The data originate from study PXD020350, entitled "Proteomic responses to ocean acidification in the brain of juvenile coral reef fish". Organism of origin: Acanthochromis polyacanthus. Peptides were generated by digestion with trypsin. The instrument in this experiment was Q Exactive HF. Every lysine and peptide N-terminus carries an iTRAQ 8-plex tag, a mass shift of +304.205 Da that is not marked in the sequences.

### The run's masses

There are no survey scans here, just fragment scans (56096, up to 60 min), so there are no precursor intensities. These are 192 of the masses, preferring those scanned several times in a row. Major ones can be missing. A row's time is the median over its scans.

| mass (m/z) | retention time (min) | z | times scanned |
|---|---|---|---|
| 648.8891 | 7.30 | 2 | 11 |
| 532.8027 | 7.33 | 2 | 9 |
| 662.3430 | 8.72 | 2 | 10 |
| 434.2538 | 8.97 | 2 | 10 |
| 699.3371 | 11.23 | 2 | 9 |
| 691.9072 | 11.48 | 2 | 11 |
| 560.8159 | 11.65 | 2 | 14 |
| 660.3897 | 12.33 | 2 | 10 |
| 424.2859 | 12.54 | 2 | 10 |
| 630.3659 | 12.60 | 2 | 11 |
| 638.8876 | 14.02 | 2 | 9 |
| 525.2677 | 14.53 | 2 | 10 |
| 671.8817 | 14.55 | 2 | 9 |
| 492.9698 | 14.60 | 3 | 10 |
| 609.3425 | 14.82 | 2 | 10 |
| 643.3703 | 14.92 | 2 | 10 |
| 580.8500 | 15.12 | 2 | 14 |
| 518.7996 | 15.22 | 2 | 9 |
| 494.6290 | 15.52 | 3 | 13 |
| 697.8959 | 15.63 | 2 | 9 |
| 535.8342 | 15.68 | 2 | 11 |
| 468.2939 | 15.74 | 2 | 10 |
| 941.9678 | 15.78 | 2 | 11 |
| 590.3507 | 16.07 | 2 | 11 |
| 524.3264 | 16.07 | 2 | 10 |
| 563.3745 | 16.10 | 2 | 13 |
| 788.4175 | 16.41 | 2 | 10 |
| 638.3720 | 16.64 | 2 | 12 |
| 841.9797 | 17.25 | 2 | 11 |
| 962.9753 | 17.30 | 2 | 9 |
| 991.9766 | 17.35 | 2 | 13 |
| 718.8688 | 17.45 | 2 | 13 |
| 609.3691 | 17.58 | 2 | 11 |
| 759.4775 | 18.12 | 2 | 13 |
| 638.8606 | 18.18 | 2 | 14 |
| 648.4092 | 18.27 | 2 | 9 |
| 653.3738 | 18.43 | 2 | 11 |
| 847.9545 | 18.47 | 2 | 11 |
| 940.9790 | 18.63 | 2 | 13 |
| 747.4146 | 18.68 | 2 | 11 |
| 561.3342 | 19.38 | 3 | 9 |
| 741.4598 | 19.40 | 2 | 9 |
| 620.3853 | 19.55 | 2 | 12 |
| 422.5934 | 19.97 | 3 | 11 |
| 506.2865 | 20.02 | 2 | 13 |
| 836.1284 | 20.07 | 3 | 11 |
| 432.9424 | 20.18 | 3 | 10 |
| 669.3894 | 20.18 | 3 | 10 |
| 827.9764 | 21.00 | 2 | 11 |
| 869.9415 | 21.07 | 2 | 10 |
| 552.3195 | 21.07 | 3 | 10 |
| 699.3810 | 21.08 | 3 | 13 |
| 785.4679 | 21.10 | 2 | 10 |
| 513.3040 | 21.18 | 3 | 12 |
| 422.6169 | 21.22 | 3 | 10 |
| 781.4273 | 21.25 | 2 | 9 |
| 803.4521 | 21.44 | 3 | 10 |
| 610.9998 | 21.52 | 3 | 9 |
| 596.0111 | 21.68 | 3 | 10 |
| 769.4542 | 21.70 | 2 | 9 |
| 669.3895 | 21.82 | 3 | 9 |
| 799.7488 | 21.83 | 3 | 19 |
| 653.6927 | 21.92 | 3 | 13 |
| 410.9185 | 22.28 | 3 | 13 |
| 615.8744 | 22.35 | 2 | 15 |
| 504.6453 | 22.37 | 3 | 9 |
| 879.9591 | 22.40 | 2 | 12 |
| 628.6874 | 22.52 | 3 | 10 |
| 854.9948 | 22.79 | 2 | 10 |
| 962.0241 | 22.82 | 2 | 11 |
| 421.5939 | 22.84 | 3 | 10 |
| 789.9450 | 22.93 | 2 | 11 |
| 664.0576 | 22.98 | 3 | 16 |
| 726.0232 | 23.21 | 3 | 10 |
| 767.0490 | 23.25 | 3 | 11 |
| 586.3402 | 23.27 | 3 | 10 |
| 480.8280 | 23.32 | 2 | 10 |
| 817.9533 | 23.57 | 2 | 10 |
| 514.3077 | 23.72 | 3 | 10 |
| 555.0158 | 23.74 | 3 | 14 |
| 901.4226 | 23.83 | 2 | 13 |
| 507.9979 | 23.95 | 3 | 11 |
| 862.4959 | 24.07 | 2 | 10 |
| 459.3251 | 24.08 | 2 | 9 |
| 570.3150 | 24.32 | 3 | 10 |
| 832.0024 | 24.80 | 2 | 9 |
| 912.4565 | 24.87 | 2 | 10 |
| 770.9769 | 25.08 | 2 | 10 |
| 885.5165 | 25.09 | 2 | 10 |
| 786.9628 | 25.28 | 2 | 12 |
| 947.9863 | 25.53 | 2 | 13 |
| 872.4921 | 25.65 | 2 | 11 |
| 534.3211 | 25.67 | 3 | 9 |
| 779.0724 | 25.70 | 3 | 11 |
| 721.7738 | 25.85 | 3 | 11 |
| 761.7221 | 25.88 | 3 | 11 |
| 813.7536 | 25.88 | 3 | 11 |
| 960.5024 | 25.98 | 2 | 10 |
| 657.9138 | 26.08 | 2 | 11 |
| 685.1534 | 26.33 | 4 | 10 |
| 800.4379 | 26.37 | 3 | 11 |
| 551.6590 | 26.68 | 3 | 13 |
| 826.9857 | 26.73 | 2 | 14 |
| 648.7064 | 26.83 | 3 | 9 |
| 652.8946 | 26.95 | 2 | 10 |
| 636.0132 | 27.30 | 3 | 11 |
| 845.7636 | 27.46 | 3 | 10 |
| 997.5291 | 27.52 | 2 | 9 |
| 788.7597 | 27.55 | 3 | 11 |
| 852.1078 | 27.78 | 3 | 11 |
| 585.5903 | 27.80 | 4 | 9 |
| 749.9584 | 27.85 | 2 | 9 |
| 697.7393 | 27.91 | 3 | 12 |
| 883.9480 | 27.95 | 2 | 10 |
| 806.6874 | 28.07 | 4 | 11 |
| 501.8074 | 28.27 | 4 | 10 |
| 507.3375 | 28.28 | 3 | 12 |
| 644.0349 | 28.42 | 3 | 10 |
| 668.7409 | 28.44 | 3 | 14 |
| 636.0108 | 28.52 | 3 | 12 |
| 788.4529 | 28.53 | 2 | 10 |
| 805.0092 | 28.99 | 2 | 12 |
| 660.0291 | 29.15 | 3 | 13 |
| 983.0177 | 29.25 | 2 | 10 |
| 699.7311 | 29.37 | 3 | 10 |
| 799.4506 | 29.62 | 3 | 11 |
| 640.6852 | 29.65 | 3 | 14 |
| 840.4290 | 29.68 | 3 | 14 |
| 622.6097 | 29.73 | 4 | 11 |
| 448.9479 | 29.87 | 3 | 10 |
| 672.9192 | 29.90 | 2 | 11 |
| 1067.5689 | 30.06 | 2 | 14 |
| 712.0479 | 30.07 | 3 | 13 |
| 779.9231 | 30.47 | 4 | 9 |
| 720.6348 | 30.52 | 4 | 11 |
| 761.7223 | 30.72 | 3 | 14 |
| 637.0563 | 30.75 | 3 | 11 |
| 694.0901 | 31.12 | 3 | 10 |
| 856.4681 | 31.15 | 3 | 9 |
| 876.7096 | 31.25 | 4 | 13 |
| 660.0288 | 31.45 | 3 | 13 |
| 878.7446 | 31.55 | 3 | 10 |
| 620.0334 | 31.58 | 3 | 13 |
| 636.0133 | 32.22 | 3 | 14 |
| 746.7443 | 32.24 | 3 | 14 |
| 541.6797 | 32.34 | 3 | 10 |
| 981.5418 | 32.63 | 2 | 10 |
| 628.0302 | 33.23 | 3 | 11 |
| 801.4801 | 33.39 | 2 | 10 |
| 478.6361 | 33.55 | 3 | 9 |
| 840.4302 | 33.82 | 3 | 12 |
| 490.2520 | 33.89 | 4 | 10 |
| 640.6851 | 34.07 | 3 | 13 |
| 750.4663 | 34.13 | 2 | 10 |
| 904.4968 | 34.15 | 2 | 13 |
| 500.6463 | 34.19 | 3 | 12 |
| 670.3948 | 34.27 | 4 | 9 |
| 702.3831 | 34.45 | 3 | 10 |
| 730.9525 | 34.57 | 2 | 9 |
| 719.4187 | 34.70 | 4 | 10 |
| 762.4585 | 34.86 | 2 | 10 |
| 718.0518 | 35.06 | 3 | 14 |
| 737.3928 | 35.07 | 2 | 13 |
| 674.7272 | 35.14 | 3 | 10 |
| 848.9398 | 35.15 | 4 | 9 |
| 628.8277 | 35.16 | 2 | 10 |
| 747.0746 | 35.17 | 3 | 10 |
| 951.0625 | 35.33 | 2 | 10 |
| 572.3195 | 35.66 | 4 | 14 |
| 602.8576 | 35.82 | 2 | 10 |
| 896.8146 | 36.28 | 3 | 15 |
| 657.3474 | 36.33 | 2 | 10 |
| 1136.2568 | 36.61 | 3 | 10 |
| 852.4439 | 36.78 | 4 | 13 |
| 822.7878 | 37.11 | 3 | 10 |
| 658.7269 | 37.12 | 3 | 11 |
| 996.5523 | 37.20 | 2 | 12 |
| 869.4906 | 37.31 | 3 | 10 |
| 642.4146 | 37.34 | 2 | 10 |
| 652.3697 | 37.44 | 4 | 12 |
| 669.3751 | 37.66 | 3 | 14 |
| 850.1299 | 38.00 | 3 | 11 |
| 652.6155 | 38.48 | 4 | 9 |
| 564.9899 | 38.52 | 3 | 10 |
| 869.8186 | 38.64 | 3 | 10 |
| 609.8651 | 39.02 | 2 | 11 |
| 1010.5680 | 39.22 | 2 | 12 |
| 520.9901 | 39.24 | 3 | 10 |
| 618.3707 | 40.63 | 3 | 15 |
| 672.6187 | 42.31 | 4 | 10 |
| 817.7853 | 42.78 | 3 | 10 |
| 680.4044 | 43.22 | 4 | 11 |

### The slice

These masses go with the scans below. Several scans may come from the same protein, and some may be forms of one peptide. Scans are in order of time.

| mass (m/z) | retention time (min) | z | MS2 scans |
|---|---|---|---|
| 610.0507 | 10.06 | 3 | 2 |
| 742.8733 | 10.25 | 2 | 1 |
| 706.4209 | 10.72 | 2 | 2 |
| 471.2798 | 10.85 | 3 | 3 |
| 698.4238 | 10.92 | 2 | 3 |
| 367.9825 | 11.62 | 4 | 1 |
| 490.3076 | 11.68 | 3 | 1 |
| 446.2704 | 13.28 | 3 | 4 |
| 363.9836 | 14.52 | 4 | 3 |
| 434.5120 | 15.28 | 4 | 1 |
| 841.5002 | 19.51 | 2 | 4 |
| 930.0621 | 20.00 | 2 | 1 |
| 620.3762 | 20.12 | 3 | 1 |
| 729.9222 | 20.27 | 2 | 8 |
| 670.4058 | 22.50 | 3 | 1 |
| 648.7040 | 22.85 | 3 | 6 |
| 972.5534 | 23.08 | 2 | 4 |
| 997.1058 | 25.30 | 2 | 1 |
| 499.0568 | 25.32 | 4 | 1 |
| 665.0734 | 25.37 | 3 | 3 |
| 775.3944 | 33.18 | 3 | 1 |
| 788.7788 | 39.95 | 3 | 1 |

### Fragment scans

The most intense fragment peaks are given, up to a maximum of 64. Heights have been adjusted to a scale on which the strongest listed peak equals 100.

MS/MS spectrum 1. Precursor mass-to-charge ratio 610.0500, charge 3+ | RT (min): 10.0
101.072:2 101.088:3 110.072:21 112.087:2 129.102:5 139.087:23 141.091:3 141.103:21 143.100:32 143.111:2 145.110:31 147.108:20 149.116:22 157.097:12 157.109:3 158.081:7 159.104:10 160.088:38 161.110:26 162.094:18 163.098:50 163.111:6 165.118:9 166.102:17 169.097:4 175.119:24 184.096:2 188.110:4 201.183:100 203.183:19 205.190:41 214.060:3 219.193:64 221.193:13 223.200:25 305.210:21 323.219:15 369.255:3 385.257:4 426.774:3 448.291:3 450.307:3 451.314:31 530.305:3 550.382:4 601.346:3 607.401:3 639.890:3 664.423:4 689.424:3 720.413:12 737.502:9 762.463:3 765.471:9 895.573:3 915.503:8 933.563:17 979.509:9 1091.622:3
Annotation: 305.210 (cleaved tag) | 369.255 (b1++) | 448.291 (b3++) | 451.314 (y1) | 550.382 (y2) | 607.401 (y3) | 664.423 (y4) | 737.502 (b1) | 765.471 (y5) | 895.573 (b3) | 933.563 (y7) | 1091.622 (y9)
Candidate peptides: {"KSAPATGGVK": "90%"}

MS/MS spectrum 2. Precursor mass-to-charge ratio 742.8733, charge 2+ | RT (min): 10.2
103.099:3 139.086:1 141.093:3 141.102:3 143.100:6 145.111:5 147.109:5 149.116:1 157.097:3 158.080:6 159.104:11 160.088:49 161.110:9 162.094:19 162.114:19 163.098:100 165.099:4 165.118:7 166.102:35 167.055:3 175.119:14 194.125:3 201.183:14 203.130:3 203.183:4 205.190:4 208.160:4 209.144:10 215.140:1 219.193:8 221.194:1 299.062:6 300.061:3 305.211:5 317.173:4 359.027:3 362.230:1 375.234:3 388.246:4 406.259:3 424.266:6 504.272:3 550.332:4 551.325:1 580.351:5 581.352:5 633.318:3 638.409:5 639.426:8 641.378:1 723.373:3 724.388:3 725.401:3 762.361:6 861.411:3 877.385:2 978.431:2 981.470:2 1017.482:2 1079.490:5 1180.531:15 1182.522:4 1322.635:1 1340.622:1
Annotation: 175.119 (y1) | 305.211 (cleaved tag) | 375.234 (y3) | 406.259 (b1) | 504.272 (y4) | 580.351 (a3) | 633.318 (y5) | 723.373 (b4) | 762.361 (y6) | 877.385 (y7) | 978.431 (y8) | 981.470 (b6) | 1079.490 (y9)
Candidate peptides: {"TTTDEEETVR": "90%"}

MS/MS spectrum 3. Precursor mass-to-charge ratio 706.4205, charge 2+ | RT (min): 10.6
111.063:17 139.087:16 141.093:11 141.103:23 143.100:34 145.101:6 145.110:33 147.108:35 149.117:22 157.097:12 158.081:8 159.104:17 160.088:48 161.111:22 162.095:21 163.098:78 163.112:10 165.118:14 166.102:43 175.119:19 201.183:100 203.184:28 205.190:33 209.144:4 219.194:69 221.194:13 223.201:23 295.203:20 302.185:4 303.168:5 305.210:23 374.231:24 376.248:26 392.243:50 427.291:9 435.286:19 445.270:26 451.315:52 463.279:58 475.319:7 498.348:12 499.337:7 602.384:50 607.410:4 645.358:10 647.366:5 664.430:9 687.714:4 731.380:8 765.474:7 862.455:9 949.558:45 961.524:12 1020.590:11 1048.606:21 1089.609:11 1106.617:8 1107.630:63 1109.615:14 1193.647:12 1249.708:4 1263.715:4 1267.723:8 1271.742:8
Annotation: 305.210 (cleaved tag) | 374.231 (y5-H2O++) | 392.243 (b1) | 435.286 (a2) | 445.270 (b2-H2O) | 451.315 (y1) | 463.279 (b2) | 607.410 (y3) | 647.366 (b4) | 664.430 (y4) | 765.474 (y5) | 862.455 (b7) | 949.558 (y7) | 961.524 (b8) | 1020.590 (y8)
Candidate peptides: {"SAPSTGGVK": "99%"}

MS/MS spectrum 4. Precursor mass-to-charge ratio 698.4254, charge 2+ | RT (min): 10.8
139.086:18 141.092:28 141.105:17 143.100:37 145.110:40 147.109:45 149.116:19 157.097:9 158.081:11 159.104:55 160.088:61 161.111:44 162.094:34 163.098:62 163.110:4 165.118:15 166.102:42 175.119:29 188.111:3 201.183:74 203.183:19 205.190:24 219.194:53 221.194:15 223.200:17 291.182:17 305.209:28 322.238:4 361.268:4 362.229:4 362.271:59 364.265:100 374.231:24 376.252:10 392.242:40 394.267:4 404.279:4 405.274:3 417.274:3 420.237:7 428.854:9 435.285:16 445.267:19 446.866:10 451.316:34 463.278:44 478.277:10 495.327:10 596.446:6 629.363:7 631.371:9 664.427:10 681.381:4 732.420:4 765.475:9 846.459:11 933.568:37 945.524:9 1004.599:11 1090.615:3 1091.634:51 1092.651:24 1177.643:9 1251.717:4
Against scan 1, this peptide measures about 432.29 Da lighter. Recurring here: that scan's y1, y4, y5 and y7. Shifted by that mass: that scan's b3 to 463.278 (b2 here).
Annotation: 305.209 (cleaved tag) | 374.231 (y5-H2O++) | 392.242 (b1) | 435.285 (a2) | 445.267 (b2-H2O) | 451.316 (y1) | 463.278 (b2) | 631.371 (b4) | 664.427 (y4) | 732.420 (b5) | 765.475 (y5) | 846.459 (b7) | 933.568 (y7) | 945.524 (b8) | 1004.599 (y8)
Candidate peptides: {"SAPATGGVK": "99%"}

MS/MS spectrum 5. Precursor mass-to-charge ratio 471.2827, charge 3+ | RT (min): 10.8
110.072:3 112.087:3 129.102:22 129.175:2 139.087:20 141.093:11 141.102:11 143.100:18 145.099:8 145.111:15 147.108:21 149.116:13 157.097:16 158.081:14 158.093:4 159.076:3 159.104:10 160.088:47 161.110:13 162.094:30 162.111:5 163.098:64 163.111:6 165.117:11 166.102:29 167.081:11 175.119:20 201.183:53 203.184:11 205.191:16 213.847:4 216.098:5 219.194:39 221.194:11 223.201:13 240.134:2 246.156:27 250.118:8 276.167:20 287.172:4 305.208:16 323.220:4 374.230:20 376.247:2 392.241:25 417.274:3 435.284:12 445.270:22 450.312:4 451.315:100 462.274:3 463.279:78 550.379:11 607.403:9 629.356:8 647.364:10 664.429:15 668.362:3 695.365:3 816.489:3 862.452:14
The same neutral mass as scan 3, in a different charge state and at about the same time. Shared peaks include scan 3's b1, b2, b4, b7, y1, y3 and y4.
Annotation: 216.098 (internal-TGG) | 305.208 (cleaved tag) | 374.230 (y5-H2O++) | 392.241 (b1) | 435.284 (a2) | 445.270 (b2-H2O) | 451.315 (y1) | 463.279 (b2) | 550.379 (y2) | 607.403 (y3) | 629.356 (b4-H2O) | 647.364 (b4) | 664.429 (y4) | 862.452 (b7)
Candidate peptides: {"SAPSTGGVK": "99%"}

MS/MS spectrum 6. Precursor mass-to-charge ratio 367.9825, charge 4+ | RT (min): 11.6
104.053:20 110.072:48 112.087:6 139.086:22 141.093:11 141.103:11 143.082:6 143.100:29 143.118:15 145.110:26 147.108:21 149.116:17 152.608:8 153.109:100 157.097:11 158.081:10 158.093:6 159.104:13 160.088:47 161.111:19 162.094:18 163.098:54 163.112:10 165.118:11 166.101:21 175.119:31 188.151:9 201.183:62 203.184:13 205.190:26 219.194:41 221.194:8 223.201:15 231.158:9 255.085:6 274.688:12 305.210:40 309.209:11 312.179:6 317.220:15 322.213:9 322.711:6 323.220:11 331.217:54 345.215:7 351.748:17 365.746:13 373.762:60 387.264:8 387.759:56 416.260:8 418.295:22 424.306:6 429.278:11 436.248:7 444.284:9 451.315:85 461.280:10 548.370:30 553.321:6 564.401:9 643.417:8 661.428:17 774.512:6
Annotation: 104.053 (immonium M) | 112.087 (immonium R-NH3) | 231.158 (b1++) | 274.688 (y2++) | 305.210 (cleaved tag) | 322.213 (b3-H2O++) | 331.217 (b3++) | 387.759 (b4++) | 451.315 (y1) | 461.280 (b5++) | 548.370 (y2) | 643.417 (b3-H2O) | 661.428 (b3) | 774.512 (b4)
Candidate peptides: {"RVTIM[Oxidation]PK": "99%"}

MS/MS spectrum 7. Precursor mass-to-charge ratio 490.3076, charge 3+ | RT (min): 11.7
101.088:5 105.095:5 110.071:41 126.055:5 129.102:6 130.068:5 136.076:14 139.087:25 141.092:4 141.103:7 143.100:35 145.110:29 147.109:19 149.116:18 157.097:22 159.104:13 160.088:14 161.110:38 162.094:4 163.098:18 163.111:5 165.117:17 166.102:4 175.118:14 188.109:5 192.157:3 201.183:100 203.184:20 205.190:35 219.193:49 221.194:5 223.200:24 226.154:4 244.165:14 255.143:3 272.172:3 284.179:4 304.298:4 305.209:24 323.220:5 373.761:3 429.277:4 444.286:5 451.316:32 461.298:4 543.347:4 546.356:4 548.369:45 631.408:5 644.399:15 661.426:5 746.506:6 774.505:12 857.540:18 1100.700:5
Same neutral mass as scan 6, in a different charge state and at about the same time. Recurring here: scan 6's b3, b4, y1 and y2.
Annotation: 451.316 (y1) | 543.347 (b2-NH3) | 548.369 (y2) | 631.408 (y3-CH4SO) | 644.399 (b3-NH3) | 661.426 (b3) | 774.505 (b4)
Candidate peptides: {"RVTIM[Oxidation]PK": "90%"}

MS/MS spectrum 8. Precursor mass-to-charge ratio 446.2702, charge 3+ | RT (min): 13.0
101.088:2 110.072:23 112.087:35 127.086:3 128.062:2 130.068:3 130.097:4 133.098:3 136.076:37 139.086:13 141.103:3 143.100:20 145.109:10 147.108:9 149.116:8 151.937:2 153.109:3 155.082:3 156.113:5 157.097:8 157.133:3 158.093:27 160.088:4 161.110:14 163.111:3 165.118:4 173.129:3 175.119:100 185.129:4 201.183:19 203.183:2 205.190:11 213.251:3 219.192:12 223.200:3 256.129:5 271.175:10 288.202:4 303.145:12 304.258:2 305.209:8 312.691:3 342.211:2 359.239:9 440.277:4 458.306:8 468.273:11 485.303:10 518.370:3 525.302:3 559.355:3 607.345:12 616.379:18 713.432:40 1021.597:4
Annotation: 112.087 (immonium R-NH3) | 127.086 (internal-PG-CO) | 136.076 (immonium Y) | 155.082 (internal-PG) | 157.133 (internal-AL-CO) | 158.093 (y1-NH3) | 175.119 (y1) | 185.129 (internal-AL) | 256.129 (internal-PGT) | 271.175 (y2-NH3) | 288.202 (y2) | 312.691 (b2++) | 342.211 (y3-NH3) | 359.239 (y3) | 440.277 (a1) | 458.306 (y4) | 468.273 (b1) | 525.302 (b7++) | 559.355 (y5) | 607.345 (b2-NH3) | 616.379 (y6) | 713.432 (y7)
Candidate peptides: {"YRPGTVALR": "99%"}

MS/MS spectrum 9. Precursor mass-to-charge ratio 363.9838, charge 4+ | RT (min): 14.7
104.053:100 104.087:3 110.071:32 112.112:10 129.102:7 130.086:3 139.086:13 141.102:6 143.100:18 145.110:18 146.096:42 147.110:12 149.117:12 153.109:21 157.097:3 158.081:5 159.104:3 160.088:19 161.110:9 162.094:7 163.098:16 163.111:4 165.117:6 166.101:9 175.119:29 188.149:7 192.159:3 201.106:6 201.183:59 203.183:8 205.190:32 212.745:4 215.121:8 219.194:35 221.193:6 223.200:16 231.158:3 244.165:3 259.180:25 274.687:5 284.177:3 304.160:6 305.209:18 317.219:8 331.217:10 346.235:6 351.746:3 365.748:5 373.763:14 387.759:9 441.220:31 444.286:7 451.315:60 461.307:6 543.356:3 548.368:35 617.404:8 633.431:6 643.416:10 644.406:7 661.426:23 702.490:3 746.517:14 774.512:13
Against scan 6, this peptide measures about 15.99 Da lighter. Recurring here: scan 6's b1++, b3, b3++, b4, b4++, y1, y2 and y2++.
Annotation: 104.053 (immonium M) | 231.158 (b1++) | 274.687 (y2++) | 305.209 (cleaved tag) | 331.217 (b3++) | 387.759 (b4++) | 451.315 (y1) | 461.307 (b1) | 543.356 (b2-NH3) | 548.368 (y2) | 633.431 (a3) | 643.416 (b3-H2O) | 644.406 (b3-NH3) | 661.426 (b3) | 746.517 (a4) | 774.512 (b4)
Candidate peptides: {"RVTIMPK": "99%"}

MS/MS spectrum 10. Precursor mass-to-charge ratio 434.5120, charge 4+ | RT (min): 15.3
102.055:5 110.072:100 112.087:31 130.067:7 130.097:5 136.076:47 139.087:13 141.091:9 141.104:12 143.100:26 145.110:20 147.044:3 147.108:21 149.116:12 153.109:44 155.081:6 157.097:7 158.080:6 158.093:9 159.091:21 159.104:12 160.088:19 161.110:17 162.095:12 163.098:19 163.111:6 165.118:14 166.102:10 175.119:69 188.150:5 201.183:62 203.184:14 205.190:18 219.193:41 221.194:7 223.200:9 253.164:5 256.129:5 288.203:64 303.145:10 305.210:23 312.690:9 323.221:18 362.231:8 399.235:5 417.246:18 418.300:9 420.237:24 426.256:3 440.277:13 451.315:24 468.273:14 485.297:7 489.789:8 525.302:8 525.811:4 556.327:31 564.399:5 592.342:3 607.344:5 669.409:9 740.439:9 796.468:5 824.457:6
Compared with scan 8, the neutral mass is about 398.23 Da heavier. Shared peaks include scan 8's b1, b2++, b7++, y1 and y2.
Annotation: 102.055 (immonium E) | 112.087 (immonium R-NH3) | 136.076 (immonium Y) | 158.093 (y1-NH3) | 175.119 (y1) | 253.164 (y6+++) | 256.129 (internal-PGT) | 288.203 (y2) | 305.210 (cleaved tag) | 312.690 (b2++) | 399.235 (y3-H2O) | 417.246 (y3) | 440.277 (a1) | 468.273 (b1) | 489.789 (b6++) | 525.302 (b7++) | 556.327 (y10++) | 607.344 (b2-NH3) | 669.409 (y5-NH3) | 740.439 (y6-NH3)
Candidate peptides: {"YRPGTVALREIR": "99%"}

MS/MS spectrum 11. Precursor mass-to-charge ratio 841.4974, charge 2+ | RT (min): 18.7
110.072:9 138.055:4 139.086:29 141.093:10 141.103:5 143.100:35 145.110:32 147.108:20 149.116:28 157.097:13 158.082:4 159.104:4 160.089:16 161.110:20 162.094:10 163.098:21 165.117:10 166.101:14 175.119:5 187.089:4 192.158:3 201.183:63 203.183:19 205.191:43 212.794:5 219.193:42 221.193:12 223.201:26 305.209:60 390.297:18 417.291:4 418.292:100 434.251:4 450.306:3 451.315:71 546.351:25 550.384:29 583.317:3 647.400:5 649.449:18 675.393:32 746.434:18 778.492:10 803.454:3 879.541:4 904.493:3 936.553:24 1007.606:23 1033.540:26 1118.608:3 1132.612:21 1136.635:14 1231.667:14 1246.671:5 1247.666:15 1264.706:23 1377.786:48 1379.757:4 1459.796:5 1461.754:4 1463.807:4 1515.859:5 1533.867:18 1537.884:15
Annotation: 305.209 (cleaved tag) | 390.297 (a1) | 418.292 (b1) | 451.315 (y1) | 546.351 (b2) | 647.400 (a3) | 675.393 (b3) | 1007.606 (y6) | 1118.608 (b7) | 1136.635 (y7) | 1231.667 (b8) | 1246.671 (y8-H2O) | 1247.666 (y8-NH3) | 1264.706 (y8)
Candidate peptides: {"LQETIDNLK": "55%"}

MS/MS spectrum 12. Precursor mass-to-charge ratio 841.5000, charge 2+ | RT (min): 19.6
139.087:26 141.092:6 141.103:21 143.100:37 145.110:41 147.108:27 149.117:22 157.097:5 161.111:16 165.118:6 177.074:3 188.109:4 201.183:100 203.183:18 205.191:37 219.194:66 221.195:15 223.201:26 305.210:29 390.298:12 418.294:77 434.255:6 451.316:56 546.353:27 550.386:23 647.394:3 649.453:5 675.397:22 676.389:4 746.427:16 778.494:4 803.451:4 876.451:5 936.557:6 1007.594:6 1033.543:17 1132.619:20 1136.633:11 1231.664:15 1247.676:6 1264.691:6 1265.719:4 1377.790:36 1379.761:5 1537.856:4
Annotation: 305.210 (cleaved tag) | 390.298 (a1) | 418.294 (b1) | 451.316 (y1) | 546.353 (b2) | 647.394 (a3) | 675.397 (b3) | 1007.594 (y6) | 1136.633 (y7) | 1231.664 (b8) | 1247.676 (y8-NH3) | 1264.691 (y8)
Candidate peptides: {"LQETIDNLK": "55%"}

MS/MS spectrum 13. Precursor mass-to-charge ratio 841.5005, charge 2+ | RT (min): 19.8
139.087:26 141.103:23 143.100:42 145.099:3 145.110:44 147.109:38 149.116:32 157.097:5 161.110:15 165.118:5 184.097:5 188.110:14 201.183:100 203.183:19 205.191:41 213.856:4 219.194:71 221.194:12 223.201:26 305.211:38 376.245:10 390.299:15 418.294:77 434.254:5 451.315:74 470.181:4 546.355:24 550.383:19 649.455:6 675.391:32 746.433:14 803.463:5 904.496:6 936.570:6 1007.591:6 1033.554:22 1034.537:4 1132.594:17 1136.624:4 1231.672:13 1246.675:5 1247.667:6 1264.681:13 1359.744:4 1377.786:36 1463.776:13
Annotation: 305.211 (cleaved tag) | 390.299 (a1) | 418.294 (b1) | 451.315 (y1) | 546.355 (b2) | 675.391 (b3) | 1007.591 (y6) | 1136.624 (y7) | 1231.672 (b8) | 1246.675 (y8-H2O) | 1247.667 (y8-NH3) | 1264.681 (y8)
Candidate peptides: {"LQETIDNLK": "60%"}

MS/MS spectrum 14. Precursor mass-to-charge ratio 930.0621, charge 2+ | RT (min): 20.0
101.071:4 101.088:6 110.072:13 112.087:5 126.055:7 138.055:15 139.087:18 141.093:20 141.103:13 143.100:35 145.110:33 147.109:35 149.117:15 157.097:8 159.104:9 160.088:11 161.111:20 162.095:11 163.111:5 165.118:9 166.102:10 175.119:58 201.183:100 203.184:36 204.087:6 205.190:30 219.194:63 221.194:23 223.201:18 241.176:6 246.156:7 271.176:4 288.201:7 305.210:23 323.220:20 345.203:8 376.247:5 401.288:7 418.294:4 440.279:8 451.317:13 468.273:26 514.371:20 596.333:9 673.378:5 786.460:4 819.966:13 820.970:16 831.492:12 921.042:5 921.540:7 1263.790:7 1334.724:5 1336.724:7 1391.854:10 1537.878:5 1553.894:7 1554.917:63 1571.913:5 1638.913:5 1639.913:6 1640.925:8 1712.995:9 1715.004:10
Annotation: 101.071 (immonium Q) | 112.087 (immonium R-NH3) | 175.119 (y1) | 271.176 (y2-NH3) | 288.201 (y2) | 305.210 (cleaved tag) | 401.288 (y3) | 440.279 (a1) | 468.273 (b1) | 514.371 (y4) | 596.333 (b2) | 673.378 (b6++) | 786.460 (b8++) | 831.492 (y7) | 921.042 (p-H2O++) | 921.540 (p-NH3++) | 1263.790 (y8) | 1391.854 (y9) | 1553.894 (b8-H2O) | 1554.917 (b8-NH3) | 1571.913 (b8)
Candidate peptides: {"YQKSTELLIR": "99%"}

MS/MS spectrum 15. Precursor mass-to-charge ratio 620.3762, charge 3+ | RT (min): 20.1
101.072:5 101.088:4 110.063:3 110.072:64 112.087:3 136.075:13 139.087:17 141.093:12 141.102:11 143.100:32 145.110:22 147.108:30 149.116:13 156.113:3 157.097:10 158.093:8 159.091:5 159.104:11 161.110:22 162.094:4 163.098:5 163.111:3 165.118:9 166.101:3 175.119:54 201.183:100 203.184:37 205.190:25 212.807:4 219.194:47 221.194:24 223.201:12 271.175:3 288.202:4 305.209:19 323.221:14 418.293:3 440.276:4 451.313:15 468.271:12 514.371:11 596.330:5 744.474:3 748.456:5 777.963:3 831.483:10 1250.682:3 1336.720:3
Same neutral mass as scan 14, at another charge and at about the same time. Recurring here: that scan's b1, b2, y1, y2, y4 and y7.
Annotation: 101.072 (immonium Q) | 112.087 (immonium R-NH3) | 136.075 (immonium Y) | 158.093 (y1-NH3) | 175.119 (y1) | 271.175 (y2-NH3) | 288.202 (y2) | 440.276 (a1) | 468.271 (b1) | 514.371 (y4) | 596.330 (b2) | 744.474 (y6) | 777.963 (b8-NH3++) | 831.483 (y7)
Candidate peptides: {"YQKSTELLIR": "99%"}

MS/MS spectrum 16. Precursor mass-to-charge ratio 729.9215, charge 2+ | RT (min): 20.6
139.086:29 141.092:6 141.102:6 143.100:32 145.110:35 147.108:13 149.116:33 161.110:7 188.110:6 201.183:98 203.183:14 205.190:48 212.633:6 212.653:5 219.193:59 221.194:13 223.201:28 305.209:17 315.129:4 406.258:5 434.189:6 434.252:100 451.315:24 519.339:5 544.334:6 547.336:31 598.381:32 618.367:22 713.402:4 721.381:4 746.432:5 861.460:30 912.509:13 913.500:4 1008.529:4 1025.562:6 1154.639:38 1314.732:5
Annotation: 305.209 (cleaved tag) | 315.129 (internal-AQD) | 406.258 (a1) | 434.252 (b1) | 451.315 (y1) | 519.339 (a2) | 547.336 (b2) | 598.381 (y2) | 618.367 (b3) | 713.402 (y3) | 746.432 (b4) | 861.460 (b5) | 912.509 (y5) | 1008.529 (b6)
Candidate peptides: {"EIAQDFK": "99%"}

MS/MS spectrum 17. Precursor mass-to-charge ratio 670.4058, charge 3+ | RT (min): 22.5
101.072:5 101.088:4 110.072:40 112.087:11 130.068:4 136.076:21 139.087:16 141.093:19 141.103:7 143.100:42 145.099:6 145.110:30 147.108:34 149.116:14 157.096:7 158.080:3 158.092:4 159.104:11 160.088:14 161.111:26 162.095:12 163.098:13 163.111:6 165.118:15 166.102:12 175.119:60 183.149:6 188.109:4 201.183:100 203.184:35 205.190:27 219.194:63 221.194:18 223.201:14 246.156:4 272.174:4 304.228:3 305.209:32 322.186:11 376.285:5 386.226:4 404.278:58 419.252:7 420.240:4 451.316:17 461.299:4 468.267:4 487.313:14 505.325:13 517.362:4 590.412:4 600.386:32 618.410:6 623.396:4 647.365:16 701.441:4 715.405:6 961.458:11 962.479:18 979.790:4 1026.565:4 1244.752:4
Annotation: 101.072 (immonium Q) | 112.087 (immonium R-NH3) | 158.092 (y1-NH3) | 175.119 (y1) | 246.156 (y2) | 305.209 (cleaved tag) | 376.285 (a1) | 404.278 (b1) | 487.313 (b2-H2O) | 505.325 (b2) | 590.412 (a3) | 600.386 (y5) | 618.410 (b3) | 701.441 (b4-CH4SO) | 715.405 (y6) | 1244.752 (y8)
Candidate peptides: {"VTIM[Oxidation]PKDIQLAR": "99%"}

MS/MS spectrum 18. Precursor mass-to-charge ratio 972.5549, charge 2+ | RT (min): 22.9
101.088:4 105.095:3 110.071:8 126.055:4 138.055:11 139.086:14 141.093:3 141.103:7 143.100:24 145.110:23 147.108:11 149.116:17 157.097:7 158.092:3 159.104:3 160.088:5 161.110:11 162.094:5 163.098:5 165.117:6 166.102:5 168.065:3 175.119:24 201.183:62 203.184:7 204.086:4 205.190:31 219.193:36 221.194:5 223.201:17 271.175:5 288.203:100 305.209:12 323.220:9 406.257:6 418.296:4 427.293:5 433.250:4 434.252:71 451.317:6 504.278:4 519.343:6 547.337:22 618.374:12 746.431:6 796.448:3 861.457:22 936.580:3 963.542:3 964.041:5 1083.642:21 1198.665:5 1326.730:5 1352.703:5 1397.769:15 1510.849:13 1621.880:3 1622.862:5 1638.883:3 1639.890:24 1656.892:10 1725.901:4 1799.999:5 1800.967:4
Compared with scan 16, this peptide measures about 485.27 Da heavier. The peaks in common include that scan's b1, b2, b3, b4 and b5. Shifted by that mass: that scan's y1 to 936.580 (y5 here), y2 to 1083.642 (y6 here), y3 to 1198.665 (y7 here), y5 to 1397.769 (y9 here).
Annotation: 158.092 (y1-NH3) | 175.119 (y1) | 271.175 (y2-NH3) | 288.203 (y2) | 305.209 (cleaved tag) | 406.257 (a1) | 434.252 (b1) | 504.278 (y4) | 519.343 (a2) | 547.337 (b2) | 618.374 (b3) | 746.431 (b4) | 796.448 (internal-DFKT) | 861.457 (b5) | 936.580 (y5) | 963.542 (p-H2O++) | 964.041 (p-NH3++) | 1083.642 (y6) | 1198.665 (y7) | 1326.730 (y8) | 1397.769 (y9) | 1510.849 (y10) | 1638.883 (b9-H2O) | 1639.890 (b9-NH3) | 1656.892 (b9)
Candidate peptides: {"EIAQDFKTDLR": "99%"}

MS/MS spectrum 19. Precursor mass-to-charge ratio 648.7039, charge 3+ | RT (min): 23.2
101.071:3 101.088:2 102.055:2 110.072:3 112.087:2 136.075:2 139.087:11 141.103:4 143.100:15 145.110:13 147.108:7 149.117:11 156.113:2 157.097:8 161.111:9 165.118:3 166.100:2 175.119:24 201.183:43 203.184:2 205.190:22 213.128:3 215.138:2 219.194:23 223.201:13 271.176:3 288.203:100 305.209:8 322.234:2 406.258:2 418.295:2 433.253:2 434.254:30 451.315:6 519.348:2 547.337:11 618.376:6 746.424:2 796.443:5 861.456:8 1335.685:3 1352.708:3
Same neutral mass as scan 18, in a different charge state and at about the same time. The peaks in common include that scan's b1, b2, b3, b4, b5, y1 and y2.
Annotation: 101.071 (immonium Q) | 102.055 (immonium E) | 112.087 (immonium R-NH3) | 175.119 (y1) | 271.176 (y2-NH3) | 288.203 (y2) | 305.209 (cleaved tag) | 406.258 (a1) | 434.254 (b1) | 519.348 (a2) | 547.337 (b2) | 618.376 (b3) | 746.424 (b4) | 796.443 (internal-DFKT) | 861.456 (b5)
Candidate peptides: {"EIAQDFKTDLR": "99%"}

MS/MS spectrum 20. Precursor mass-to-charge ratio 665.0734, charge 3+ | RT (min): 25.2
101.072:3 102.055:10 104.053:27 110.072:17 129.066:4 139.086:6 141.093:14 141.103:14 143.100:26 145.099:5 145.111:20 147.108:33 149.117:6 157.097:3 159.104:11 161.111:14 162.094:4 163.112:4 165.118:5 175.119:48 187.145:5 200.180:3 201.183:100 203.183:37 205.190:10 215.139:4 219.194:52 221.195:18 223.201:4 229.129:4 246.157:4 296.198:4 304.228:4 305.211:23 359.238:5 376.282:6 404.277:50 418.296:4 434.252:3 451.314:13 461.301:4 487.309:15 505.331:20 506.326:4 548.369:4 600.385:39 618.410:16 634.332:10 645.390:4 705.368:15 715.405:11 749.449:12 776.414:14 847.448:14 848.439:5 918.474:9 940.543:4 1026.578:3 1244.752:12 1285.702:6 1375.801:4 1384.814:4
Against scan 17, this peptide measures about 16.00 Da lighter. The peaks in common include that scan's b1, b2, b3, y1, y2, y5, y6 and y8.
Annotation: 101.072 (immonium Q) | 104.053 (immonium M) | 175.119 (y1) | 229.129 (y2-NH3) | 246.157 (y2) | 305.211 (cleaved tag) | 359.238 (y3) | 376.282 (a1) | 404.277 (b1) | 487.309 (b2-H2O) | 505.331 (b2) | 600.385 (y5) | 618.410 (b3) | 715.405 (y6) | 749.449 (b4) | 1244.752 (y8) | 1375.801 (y9)
Candidate peptides: {"VTIMPKDIQLAR": "99%"}
Probable second peptide in the scan: EAEAAAAMEQASEGSLTRPK/4 at m/z 664.60, with 451.314 (y1) | 548.369 (y2) | 634.332 (b3) | 705.368 (b4) | 847.448 (b6) | 918.474 (b7)

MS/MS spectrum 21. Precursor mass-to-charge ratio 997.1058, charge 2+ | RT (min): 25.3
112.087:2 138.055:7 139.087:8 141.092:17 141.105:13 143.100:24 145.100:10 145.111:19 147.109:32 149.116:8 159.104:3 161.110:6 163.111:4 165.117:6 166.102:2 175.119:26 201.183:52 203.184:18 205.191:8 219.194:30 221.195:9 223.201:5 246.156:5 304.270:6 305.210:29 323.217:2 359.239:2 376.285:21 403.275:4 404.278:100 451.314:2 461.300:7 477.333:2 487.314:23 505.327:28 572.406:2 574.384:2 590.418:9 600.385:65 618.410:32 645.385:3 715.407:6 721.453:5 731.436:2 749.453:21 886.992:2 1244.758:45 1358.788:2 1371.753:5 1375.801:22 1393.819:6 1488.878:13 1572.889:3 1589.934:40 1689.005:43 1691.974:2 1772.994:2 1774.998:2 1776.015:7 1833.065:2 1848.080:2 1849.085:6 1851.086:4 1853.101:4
The same neutral mass as scan 20, at another charge and at about the same time. Shared peaks include that scan's b4, y1, y2, y3, y5, y6, y8 and y9.
Annotation: 112.087 (immonium R-NH3) | 175.119 (y1) | 246.156 (y2) | 305.210 (cleaved tag) | 359.239 (y3) | 376.285 (a1) | 404.278 (b1) | 477.333 (a2) | 487.314 (b2-H2O) | 505.327 (b2) | 590.418 (a3) | 600.385 (y5) | 618.410 (b3) | 645.385 (internal-PKD) | 715.407 (y6) | 721.453 (a4) | 731.436 (b4-H2O) | 749.453 (b4) | 1244.758 (y8) | 1358.788 (y9-NH3) | 1375.801 (y9) | 1393.819 (b7) | 1488.878 (y10) | 1572.889 (y11-NH3) | 1589.934 (y11)
Candidate peptides: {"VTIMPKDIQLAR": "99%"}

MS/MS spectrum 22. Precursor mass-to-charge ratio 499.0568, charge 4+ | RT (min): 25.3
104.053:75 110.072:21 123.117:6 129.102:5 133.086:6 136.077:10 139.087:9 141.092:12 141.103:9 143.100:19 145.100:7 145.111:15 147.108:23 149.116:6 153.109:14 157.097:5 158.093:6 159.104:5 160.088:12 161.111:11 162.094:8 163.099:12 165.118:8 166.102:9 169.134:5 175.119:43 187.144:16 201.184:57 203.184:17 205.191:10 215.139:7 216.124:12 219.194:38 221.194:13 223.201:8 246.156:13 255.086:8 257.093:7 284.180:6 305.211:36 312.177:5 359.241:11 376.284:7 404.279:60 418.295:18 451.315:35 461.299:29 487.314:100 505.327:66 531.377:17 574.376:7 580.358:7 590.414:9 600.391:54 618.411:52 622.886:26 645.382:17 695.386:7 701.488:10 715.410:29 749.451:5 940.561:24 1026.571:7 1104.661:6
Same neutral mass as scan 20, at another charge and at about the same time. Recurring here: that scan's b2, b3, b4, y1, y2, y3, y5 and y6.
Annotation: 104.053 (immonium M) | 158.093 (y1-NH3) | 175.119 (y1) | 187.144 (internal-TI-CO) | 215.139 (internal-TI) | 246.156 (y2) | 305.211 (cleaved tag) | 359.241 (y3) | 376.284 (a1) | 404.279 (b1) | 487.314 (b2-H2O) | 505.327 (b2) | 590.414 (a3) | 600.391 (y5) | 618.411 (b3) | 622.886 (y8++) | 715.410 (y6) | 749.451 (b4)
Candidate peptides: {"VTIMPKDIQLAR": "99%"}

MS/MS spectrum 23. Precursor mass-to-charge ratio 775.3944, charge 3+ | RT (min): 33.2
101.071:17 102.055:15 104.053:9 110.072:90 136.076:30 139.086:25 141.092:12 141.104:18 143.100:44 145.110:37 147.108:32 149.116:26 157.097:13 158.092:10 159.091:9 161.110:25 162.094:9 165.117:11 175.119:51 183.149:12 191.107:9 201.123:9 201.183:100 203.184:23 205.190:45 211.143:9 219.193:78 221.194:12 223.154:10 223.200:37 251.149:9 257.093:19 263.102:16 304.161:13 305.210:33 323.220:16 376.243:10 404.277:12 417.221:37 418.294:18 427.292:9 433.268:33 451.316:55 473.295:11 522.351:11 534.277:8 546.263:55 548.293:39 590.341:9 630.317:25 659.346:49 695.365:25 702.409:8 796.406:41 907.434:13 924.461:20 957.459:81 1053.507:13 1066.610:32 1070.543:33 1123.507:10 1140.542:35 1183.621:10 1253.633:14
Annotation: no assignments
Candidate peptides: none found

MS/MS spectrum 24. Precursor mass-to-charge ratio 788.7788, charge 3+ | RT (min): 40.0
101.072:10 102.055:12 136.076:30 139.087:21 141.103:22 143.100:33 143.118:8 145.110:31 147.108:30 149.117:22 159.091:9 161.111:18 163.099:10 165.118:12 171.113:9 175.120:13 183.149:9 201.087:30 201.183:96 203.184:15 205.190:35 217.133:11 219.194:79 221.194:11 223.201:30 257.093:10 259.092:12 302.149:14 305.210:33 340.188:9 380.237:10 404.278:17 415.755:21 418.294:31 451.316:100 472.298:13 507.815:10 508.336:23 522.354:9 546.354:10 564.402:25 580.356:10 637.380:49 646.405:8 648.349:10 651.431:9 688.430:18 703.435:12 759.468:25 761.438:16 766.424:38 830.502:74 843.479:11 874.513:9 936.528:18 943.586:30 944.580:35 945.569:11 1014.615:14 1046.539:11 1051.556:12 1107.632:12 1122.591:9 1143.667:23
Annotation: 101.072 (immonium Q) | 102.055 (immonium E) | 305.210 (cleaved tag) | 418.294 (b1) | 451.316 (y1) | 546.354 (b2) | 580.356 (y2) | 637.380 (y3) | 688.430 (b4) | 759.468 (b5) | 766.424 (y4) | 830.502 (b6) | 936.528 (y6) | 943.586 (b7) | 1014.615 (b8) | 1143.667 (b9)
Candidate peptides: {"LQAAAALAEVANGIEGEK via the M+1 peak": "90%"}

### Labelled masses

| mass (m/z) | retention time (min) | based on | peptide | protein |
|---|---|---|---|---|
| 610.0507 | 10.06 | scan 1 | KSAPATGGVK | a variant or close relative of Histone H3 (A0A3Q1FNV0) |
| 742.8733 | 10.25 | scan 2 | TTTDEEETVR | Nidogen 1a (A0A3Q1EUN8) |
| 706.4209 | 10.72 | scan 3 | SAPSTGGVK | Histone H3 (A0A3Q1FNV0) |
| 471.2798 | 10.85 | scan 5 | SAPSTGGVK | Histone H3 (A0A3Q1FNV0) |
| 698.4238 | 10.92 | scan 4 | SAPATGGVK | a variant or close relative of Histone H3 (A0A3Q1FNV0) |
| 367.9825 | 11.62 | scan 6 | RVTIM[Oxidation]PK | Histone H3 (A0A3Q1FNV0) |
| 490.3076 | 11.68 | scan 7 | RVTIM[Oxidation]PK | Histone H3 (A0A3Q1FNV0) |
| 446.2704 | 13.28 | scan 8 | YRPGTVALR | Histone H3 (A0A3Q1FNV0) |
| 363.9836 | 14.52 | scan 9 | RVTIMPK | Histone H3 (A0A3Q1FNV0) |
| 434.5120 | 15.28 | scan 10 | YRPGTVALREIR | Histone H3 (A0A3Q1FNV0) |
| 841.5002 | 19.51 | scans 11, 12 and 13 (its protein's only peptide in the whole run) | LQETIDNLK (uncertain) | Pericentrin/AKAP-450 centrosomal targeting domain-containing protein (A0A3Q1GT12), if the peptide is right (rests on one peptide) |
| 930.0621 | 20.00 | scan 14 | YQKSTELLIR | Histone H3 (A0A3Q1FNV0) |
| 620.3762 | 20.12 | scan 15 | YQKSTELLIR | Histone H3 (A0A3Q1FNV0) |
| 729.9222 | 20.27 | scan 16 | EIAQDFK | Histone H3 (A0A3Q1FNV0) |
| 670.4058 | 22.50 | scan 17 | VTIM[Oxidation]PKDIQLAR | Histone H3 (A0A3Q1FNV0) |
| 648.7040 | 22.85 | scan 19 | EIAQDFKTDLR | Histone H3 (A0A3Q1FNV0) |
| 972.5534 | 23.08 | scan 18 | EIAQDFKTDLR | Histone H3 (A0A3Q1FNV0) |
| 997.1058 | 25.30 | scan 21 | VTIMPKDIQLAR | Histone H3 (A0A3Q1FNV0) |
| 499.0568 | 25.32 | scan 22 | VTIMPKDIQLAR | Histone H3 (A0A3Q1FNV0) |
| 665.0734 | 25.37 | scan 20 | VTIMPKDIQLAR | Histone H3 (A0A3Q1FNV0) |
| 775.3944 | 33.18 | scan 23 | unlabelled | - |
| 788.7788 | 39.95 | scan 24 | LQAAAALAEVANGIEGEK via the M+1 peak | - |

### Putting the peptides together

- Scans 1, 3, 4, 5, 6, 7, 8, 9, 10, 14, 15, 16, 17, 18, 19, 20, 21 and 22: 10 peptides of Histone H3 (A0A3Q1FNV0) or of its close relatives.